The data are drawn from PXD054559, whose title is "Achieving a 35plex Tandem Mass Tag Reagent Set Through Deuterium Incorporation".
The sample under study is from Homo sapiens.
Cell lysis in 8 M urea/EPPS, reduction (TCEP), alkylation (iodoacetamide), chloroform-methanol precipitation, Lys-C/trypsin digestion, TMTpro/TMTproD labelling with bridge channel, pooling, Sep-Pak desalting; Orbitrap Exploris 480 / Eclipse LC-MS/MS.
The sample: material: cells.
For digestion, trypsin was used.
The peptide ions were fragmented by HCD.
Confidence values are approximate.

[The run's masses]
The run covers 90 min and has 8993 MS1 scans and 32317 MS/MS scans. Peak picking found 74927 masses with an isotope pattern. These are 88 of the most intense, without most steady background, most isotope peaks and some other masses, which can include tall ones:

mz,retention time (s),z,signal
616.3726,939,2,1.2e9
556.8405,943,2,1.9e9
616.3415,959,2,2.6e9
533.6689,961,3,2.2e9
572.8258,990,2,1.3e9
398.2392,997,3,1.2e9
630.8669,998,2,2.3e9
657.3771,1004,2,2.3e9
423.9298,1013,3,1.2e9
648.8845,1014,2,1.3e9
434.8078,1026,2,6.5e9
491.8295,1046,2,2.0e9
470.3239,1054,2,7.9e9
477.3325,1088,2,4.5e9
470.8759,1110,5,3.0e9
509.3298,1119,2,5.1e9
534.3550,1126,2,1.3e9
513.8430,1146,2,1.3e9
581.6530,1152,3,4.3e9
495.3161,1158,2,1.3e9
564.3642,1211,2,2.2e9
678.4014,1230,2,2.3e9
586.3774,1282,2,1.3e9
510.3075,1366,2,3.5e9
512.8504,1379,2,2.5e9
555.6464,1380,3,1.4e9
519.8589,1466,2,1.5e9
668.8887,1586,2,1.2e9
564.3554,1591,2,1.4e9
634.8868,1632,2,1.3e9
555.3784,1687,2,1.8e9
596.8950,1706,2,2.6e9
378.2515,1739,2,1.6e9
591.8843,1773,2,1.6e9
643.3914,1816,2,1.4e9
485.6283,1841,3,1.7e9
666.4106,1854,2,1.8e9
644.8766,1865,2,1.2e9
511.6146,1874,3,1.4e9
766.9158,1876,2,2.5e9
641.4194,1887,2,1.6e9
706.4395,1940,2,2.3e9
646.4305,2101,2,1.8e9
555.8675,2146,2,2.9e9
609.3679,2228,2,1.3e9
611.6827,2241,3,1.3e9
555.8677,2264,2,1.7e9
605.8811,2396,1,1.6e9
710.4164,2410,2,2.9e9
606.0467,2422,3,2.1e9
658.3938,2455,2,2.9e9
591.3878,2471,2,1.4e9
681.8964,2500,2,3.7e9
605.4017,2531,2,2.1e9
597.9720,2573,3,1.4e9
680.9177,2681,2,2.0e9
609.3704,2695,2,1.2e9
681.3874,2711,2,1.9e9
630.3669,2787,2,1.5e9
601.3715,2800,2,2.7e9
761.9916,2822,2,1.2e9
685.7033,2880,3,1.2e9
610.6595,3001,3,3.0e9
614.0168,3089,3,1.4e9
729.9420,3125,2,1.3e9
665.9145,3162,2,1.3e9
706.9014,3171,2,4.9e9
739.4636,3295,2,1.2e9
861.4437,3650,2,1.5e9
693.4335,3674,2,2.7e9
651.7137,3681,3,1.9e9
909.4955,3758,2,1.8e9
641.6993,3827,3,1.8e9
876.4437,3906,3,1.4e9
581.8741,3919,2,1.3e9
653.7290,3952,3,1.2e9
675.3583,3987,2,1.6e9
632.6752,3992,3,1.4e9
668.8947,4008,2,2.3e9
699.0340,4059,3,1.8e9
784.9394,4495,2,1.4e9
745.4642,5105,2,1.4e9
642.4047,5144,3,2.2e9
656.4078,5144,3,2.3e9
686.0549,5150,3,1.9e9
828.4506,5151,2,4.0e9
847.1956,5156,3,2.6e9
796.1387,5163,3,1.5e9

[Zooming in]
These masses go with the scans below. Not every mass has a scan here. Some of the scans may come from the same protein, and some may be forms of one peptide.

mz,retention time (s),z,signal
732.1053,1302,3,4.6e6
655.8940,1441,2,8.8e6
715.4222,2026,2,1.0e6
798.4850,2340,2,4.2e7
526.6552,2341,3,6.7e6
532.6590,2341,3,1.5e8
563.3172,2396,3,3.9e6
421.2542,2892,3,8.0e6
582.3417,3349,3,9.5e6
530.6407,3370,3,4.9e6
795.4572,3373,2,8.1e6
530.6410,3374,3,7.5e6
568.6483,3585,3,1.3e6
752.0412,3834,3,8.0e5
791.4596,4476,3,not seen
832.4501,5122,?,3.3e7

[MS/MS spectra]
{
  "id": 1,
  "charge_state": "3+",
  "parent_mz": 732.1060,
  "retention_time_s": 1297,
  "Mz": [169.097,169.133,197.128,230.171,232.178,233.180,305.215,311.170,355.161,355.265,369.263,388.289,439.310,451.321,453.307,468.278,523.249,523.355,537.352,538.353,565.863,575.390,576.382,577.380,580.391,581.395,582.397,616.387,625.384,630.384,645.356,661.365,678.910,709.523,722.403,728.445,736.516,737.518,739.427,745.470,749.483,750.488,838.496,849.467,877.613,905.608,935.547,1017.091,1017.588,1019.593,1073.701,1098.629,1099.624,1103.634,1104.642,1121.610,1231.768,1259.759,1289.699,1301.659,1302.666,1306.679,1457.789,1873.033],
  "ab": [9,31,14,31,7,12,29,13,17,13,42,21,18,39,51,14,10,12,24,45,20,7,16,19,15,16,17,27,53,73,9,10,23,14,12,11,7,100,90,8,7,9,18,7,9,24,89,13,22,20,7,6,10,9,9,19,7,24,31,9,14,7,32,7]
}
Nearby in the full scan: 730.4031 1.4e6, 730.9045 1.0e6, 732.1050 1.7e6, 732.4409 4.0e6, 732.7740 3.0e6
Peptide call: [TMTpro]-K[TMTpro]PAPAGEPVNSSK[TMTpro]
Est. probability: 0.99
Other contenders: nothing close
Protein: Histone-lysine N-methyltransferase, H3 lysine-79 specific (DOT1L, Q8TEK3)
Annotated peaks:
internal PA: 169.097
internal PV-CO: 169.133
internal PV: 197.128
whole tag: 305.215
internal PVN: 311.170
internal PAGE: 355.161
b_1(2+): 369.263
y_1: 451.321
b_3(2+): 453.307
y_6(2+): 468.278
internal PAPAGE: 523.249
b_5(2+): 537.352
y_2: 538.353
b_6(2+): 565.863
y_3: 625.384
b_7(2+): 630.384
y_10(2+): 645.356
b_8(2+): 678.910
a_1: 709.523
y_4-NH3: 722.403
b_9(2+): 728.445
b_1: 737.518
y_4: 739.427
y_5: 838.496
a_3: 877.613
b_3: 905.608
y_6: 935.547
b_5: 1073.701
y_8: 1121.610
a_7: 1231.768
b_7: 1259.759
y_10: 1289.699
y_12: 1457.789

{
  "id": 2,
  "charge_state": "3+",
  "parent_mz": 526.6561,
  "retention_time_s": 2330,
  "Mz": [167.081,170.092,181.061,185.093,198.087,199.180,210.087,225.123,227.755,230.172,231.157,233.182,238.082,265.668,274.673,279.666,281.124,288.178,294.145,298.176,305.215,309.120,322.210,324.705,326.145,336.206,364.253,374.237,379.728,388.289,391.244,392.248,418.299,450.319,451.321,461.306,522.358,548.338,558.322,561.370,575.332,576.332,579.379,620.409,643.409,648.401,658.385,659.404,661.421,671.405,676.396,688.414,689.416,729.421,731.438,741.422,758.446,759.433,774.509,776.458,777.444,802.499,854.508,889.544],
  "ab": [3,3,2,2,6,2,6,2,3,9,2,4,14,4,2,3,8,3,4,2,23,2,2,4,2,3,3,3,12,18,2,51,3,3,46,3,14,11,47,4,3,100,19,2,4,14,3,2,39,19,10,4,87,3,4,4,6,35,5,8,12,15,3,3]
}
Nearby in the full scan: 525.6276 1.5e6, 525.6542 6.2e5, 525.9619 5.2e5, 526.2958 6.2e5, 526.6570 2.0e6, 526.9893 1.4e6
Peptide call: [TMTpro]-SPSLLQS[Dehydrated]GAK[TMTpro]
Est. probability: 0.90
Other contenders: nothing close
Protein: Myb-binding protein 1A (MYBBP1A, Q9BQG0)
Annotated peaks:
internal PS-H2O: 167.081
internal QS[Dehydrated]-CO: 170.092
internal PS: 185.093
internal QS[Dehydrated]: 198.087
internal PSL: 298.176
whole tag: 305.215
y_4(2+): 324.705
internal QS[Dehydrated]GA: 326.145
a_1: 364.253
y_5-H2O(2+): 379.728
b_1: 392.248
y_1: 451.321
a_2: 461.306
y_2: 522.358
a_3: 548.338
b_3-H2O: 558.322
y_3-H2O: 561.370
b_3: 576.332
y_3: 579.379
y_4: 648.401
a_4: 661.421
b_4-H2O: 671.405
b_4: 689.416
y_5-H2O: 758.446
y_5-NH3: 759.433
a_5: 774.509
y_5: 776.458
b_5: 802.499
y_6: 889.544

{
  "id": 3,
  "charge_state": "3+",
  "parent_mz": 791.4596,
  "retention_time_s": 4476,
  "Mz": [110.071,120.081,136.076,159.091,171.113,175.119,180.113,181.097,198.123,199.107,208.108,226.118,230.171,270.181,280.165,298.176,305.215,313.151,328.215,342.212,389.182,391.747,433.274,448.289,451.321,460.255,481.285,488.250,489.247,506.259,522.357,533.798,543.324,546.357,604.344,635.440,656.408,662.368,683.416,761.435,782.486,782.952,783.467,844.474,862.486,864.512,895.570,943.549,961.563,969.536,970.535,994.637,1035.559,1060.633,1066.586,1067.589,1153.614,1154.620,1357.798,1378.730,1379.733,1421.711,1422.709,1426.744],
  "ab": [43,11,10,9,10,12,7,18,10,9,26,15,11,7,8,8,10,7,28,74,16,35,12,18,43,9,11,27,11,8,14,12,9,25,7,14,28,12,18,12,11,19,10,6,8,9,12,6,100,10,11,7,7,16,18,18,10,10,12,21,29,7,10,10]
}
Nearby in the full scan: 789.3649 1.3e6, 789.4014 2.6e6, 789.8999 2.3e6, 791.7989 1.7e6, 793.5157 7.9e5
Peptide call: [TMTpro]-QLHVLVPQSPPTDLPGLTR
Est. probability: 0.99
Other contenders: nothing close
Protein: Mediator of RNA polymerase II transcription subunit 26 (MED26, O95402)
Annotated peaks:
immonium H: 110.071
internal GL: 171.113
y_1: 175.119
internal PT-H2O: 181.097
internal PQ-CO: 198.123
internal PT: 199.107
internal PQ: 226.118
whole tag: 305.215
internal PQS: 313.151
b_3(2+): 342.212
b_4(2+): 391.747
b_1: 433.274
b_5(2+): 448.289
y_10(2+): 533.798
y_5: 543.324
b_2: 546.357
y_6: 656.408
b_3: 683.416
b_4: 782.486
b_5: 895.570
y_9: 969.536
y_9 M+1: 970.535
b_6: 994.637
y_10: 1066.586
y_10 M+1: 1067.589
y_11: 1153.614
y_11 M+1: 1154.620
y_13: 1378.730
y_13 M+1: 1379.733

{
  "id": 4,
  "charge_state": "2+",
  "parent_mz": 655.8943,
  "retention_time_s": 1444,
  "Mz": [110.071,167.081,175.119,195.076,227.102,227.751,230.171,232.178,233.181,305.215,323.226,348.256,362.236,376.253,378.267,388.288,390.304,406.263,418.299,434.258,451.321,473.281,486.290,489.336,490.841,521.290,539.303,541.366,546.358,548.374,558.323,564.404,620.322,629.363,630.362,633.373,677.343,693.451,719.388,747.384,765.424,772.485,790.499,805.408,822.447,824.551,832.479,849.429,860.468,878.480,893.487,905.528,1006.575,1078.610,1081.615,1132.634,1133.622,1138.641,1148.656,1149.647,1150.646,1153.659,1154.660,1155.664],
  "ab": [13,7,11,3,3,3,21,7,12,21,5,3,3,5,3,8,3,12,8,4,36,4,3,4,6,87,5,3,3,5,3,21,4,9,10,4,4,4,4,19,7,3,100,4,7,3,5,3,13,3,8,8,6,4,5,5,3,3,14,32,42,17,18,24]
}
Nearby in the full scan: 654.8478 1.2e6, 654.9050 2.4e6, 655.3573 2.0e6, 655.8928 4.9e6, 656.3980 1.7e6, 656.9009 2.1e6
Peptide call: [TMTpro]-LAGPGC[Carbamidomethyl]K[TMTpro]
Est. probability: 0.50
Other contenders: nothing close
Protein: Mediator of RNA polymerase II transcription subunit 26 (MED26, O95402), if the peptide is right
Annotated peaks:
whole tag: 305.215
a_1: 390.304
b_1: 418.299
y_1: 451.321
b_2: 489.336
b_3: 546.358
y_4: 765.424
y_5: 822.447
b_6: 860.468
y_6: 893.487

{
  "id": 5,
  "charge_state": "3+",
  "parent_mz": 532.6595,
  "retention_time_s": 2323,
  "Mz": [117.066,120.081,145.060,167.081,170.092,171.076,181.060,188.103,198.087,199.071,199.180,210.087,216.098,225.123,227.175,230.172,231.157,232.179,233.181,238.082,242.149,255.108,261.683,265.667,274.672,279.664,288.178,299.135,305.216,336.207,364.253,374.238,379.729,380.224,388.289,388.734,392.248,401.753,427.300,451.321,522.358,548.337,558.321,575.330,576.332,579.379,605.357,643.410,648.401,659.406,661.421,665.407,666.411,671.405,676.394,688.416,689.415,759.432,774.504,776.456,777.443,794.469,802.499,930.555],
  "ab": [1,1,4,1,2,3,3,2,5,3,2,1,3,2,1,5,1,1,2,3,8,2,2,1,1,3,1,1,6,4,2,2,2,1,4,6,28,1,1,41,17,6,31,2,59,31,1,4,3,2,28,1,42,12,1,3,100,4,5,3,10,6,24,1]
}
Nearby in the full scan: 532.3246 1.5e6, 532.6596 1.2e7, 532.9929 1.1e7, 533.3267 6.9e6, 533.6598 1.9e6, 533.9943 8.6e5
Against scan 2, the neutral mass is about 18.01 Da heavier. Recurring here: that scan's b_1, b_3, b_4, b_5, y_1, y_2 and y_3. Moved by the same mass: that scan's y_4 to 666.411, y_5 to 794.469.
Peptide call: [TMTpro]-SPSLLQSGAK[TMTpro]
Est. probability: 0.99
Other contenders: nothing close
Protein: Myb-binding protein 1A (MYBBP1A, Q9BQG0)
Annotated peaks:
internal SG-CO: 117.066
internal SG: 145.060
internal QS-CO: 188.103
internal QS-H2O: 198.087
internal LL-CO: 199.180
internal QS: 216.098
internal LL: 227.175
internal LQ: 242.149
y_2(2+): 261.683
whole tag: 305.216
a_1: 364.253
y_5-H2O(2+): 388.734
b_1: 392.248
y_1: 451.321
y_2: 522.358
a_3: 548.337
b_3-H2O: 558.321
b_3: 576.332
y_3: 579.379
y_4-H2O: 648.401
a_4: 661.421
y_4: 666.411
b_4-H2O: 671.405
b_4: 689.415
a_5: 774.504
y_5-H2O: 776.456
y_5-NH3: 777.443
y_5: 794.469
b_5: 802.499
b_6: 930.555

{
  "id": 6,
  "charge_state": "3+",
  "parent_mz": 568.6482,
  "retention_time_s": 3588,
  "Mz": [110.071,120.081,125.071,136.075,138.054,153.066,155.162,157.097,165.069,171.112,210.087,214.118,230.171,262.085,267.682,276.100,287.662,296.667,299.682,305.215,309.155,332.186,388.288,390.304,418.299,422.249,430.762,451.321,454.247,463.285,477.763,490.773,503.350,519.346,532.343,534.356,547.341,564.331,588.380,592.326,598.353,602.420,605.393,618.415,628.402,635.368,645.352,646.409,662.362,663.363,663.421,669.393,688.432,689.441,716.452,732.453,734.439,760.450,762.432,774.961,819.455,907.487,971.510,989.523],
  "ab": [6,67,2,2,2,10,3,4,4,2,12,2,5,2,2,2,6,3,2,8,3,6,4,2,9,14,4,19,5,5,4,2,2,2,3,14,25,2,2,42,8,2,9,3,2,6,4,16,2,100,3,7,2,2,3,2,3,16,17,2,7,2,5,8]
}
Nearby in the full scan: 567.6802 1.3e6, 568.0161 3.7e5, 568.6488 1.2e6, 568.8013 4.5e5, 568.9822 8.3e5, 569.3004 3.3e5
Peptide call: [TMTpro]-LEVNM[Oxidation]QAM[Oxidation]K[TMTpro]
Est. probability: 0.99
Other contenders: nothing close
Protein: Myosin-10 (MYH10, P35580)
Annotated peaks:
y_2-CH4SO(2+): 267.682
y_2(2+): 299.682
whole tag: 305.215
a_1: 390.304
b_1: 418.299
y_1: 451.321
a_2: 519.346
y_2-CH4SO: 534.356
b_2: 547.341
y_2: 598.353
y_3-CH4SO: 605.393
a_3: 618.415
b_3-H2O: 628.402
b_3: 646.409
y_3: 669.393
a_4: 732.453
b_4: 760.450
b_5: 907.487

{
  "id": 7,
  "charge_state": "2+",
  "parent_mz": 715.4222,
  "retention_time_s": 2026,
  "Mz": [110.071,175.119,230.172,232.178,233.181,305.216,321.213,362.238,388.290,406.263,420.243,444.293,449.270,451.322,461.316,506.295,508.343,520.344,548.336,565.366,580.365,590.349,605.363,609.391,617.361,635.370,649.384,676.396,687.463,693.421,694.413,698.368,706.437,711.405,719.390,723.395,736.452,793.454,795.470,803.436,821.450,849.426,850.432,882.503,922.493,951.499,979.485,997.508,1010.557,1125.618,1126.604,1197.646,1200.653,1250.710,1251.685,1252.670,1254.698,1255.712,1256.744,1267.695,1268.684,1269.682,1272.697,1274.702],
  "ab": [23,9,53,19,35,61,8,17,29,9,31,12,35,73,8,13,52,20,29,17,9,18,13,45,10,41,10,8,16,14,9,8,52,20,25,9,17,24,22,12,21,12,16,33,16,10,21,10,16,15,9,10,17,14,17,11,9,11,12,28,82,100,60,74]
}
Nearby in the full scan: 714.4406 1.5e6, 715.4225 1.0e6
Peptide call: [TMTpro]-GSVSWTGK[TMTpro]
Est. probability: 0.99
Other contenders: nothing close
Protein: Histone-lysine N-methyltransferase, H3 lysine-79 specific (DOT1L, Q8TEK3)
Annotated peaks:
whole tag: 305.216
b_1: 362.238
b_2: 449.270
y_1: 451.322
y_2: 508.343
a_3: 520.344
b_3: 548.336
y_3: 609.391
b_4-H2O: 617.361
b_4: 635.370
a_5: 793.454
y_4: 795.470
b_5-H2O: 803.436
b_5: 821.450
y_5: 882.503
b_6: 922.493

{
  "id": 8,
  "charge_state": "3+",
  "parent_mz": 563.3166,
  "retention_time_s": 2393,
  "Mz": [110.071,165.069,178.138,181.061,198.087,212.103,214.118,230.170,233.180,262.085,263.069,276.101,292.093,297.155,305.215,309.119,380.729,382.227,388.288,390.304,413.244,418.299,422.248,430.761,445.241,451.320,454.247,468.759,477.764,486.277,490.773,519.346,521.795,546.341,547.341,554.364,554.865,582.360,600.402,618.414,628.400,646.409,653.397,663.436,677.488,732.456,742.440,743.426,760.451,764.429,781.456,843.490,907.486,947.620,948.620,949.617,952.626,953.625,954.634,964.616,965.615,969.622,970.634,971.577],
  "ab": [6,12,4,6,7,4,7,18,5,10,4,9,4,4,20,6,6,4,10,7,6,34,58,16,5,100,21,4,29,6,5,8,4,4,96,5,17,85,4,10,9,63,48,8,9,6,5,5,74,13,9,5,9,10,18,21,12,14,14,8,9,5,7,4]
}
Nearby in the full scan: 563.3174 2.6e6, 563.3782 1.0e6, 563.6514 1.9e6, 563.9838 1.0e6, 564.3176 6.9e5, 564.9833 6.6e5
Compared with scan 6, the neutral mass is about 15.99 Da lighter. Shared peaks include that scan's b_1, b_2, b_3, b_4, b_5 and y_1. Moved by the same mass: scan 6's y_2 to 582.360, y_3 to 653.397.
Peptide call: [TMTpro]-LEVNM[Oxidation]QAMK[TMTpro]
Est. probability: 0.99
Other contenders: nothing close
Protein: Myosin-10 (MYH10, P35580)
Annotated peaks:
internal VN: 214.118
internal NM[Oxidation]: 262.085
internal M[Oxidation]Q: 276.101
whole tag: 305.215
a_1: 390.304
b_1: 418.299
y_1: 451.320
a_2: 519.346
b_2: 547.341
y_2: 582.360
a_3: 618.414
b_3-H2O: 628.400
b_3: 646.409
y_3: 653.397
a_4: 732.456
b_4-H2O: 742.440
b_4-NH3: 743.426
b_4: 760.451
y_4-NH3: 764.429
y_4: 781.456
b_5-CH4SO: 843.490
b_5: 907.486

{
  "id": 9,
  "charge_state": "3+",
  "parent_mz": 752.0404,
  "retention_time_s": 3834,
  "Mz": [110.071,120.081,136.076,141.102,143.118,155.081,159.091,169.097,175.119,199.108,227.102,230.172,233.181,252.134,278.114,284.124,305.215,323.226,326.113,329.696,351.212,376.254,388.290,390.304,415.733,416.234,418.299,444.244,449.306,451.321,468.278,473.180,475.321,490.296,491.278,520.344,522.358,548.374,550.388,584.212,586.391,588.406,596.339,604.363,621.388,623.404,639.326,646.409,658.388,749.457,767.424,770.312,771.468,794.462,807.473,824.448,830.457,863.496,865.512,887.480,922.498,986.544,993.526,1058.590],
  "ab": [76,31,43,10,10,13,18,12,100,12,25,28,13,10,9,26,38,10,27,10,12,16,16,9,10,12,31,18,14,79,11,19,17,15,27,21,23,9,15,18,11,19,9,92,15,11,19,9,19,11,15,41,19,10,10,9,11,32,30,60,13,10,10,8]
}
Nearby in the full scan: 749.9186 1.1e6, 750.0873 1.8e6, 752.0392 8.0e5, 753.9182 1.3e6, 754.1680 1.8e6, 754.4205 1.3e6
Peptide call: [TMTpro]-ADLPEGVAVSGPSPAEFC[Trioxidation]R
Est. probability: 0.90
Other contenders: nothing close
Protein: Mitochondrial Rho GTPase 2 (RHOT2, Q8IXI1)
Annotated peaks:
immonium F: 120.081
y_1: 175.119
internal PEG: 284.124
whole tag: 305.215
y_2: 326.113
b_1: 376.254
y_3: 473.180
b_2: 491.278
y_4-H2O: 584.212
b_3: 604.363
y_6: 770.312
b_5: 830.457
b_6: 887.480
b_7: 986.544

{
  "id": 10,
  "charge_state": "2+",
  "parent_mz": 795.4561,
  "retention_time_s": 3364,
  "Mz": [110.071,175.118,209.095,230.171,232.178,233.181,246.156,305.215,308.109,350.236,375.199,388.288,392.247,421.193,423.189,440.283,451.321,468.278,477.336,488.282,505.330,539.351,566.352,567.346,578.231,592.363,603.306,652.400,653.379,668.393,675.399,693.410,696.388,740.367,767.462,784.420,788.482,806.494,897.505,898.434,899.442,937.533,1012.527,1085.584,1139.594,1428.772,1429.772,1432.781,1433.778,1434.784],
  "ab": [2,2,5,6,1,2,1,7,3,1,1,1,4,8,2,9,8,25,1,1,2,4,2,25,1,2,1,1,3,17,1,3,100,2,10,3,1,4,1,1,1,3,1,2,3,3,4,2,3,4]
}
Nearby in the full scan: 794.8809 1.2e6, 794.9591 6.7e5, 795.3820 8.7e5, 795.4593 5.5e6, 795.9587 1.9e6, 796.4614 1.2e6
Peptide call: [TMTpro]-SISTLMSDK[TMTpro]
Est. probability: 0.90
Other contenders: nothing close
Protein: Anion exchange protein 2 (SLC4A2, P04920)
Annotated peaks:
whole tag: 305.215
b_1: 392.247
y_1: 451.321
a_2: 477.336
b_2: 505.330
y_2: 566.352
b_3: 592.363
y_3: 653.379
b_4-H2O: 675.399
b_4: 693.410
y_4: 784.420
b_5-H2O: 788.482
b_5: 806.494
y_5: 897.505
b_6: 937.533
y_7: 1085.584
b_8: 1139.594

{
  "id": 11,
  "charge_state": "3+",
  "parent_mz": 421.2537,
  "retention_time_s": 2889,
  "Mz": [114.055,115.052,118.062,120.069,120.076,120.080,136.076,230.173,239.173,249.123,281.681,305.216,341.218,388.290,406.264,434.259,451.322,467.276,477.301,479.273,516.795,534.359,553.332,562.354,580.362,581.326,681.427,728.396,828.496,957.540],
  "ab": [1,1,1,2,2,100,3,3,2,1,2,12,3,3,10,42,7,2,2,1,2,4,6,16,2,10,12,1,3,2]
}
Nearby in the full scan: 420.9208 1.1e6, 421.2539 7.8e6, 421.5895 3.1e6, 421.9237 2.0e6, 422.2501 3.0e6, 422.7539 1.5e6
Peptide call: unknown

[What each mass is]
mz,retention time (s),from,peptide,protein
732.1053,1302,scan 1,[TMTpro]-K[TMTpro]PAPAGEPVNSSK[TMTpro],DOT1L
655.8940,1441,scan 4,[TMTpro]-LAGPGC[Carbamidomethyl]K[TMTpro] (uncertain),"MED26, if the peptide is right"
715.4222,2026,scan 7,[TMTpro]-GSVSWTGK[TMTpro],DOT1L
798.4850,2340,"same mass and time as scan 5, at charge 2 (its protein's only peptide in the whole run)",[TMTpro]-SPSLLQSGAK[TMTpro],MYBBP1A (rests on one peptide)
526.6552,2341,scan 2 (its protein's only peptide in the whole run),[TMTpro]-SPSLLQS[Dehydrated]GAK[TMTpro],MYBBP1A (rests on one peptide)
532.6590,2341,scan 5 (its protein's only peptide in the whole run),[TMTpro]-SPSLLQSGAK[TMTpro],MYBBP1A (rests on one peptide)
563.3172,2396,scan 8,[TMTpro]-LEVNM[Oxidation]QAMK[TMTpro],MYH10
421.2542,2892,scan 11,unassigned,-
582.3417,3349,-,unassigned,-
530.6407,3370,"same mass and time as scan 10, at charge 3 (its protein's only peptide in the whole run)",[TMTpro]-SISTLMSDK[TMTpro],SLC4A2 (rests on one peptide)
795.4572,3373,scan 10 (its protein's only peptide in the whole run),[TMTpro]-SISTLMSDK[TMTpro],SLC4A2 (rests on one peptide)
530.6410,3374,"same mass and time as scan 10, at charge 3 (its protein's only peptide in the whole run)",[TMTpro]-SISTLMSDK[TMTpro],SLC4A2 (rests on one peptide)
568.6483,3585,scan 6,[TMTpro]-LEVNM[Oxidation]QAM[Oxidation]K[TMTpro],MYH10
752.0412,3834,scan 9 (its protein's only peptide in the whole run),[TMTpro]-ADLPEGVAVSGPSPAEFC[Trioxidation]R,RHOT2 (rests on one peptide)
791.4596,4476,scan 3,[TMTpro]-QLHVLVPQSPPTDLPGLTR,MED26
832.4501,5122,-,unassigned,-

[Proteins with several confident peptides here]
- Scans 1 and 7: 2 peptides of Histone-lysine N-methyltransferase, H3 lysine-79 specific (DOT1L, Q8TEK3). These scans cover residues 301-308 and 1228-1240 of its 1537 residues.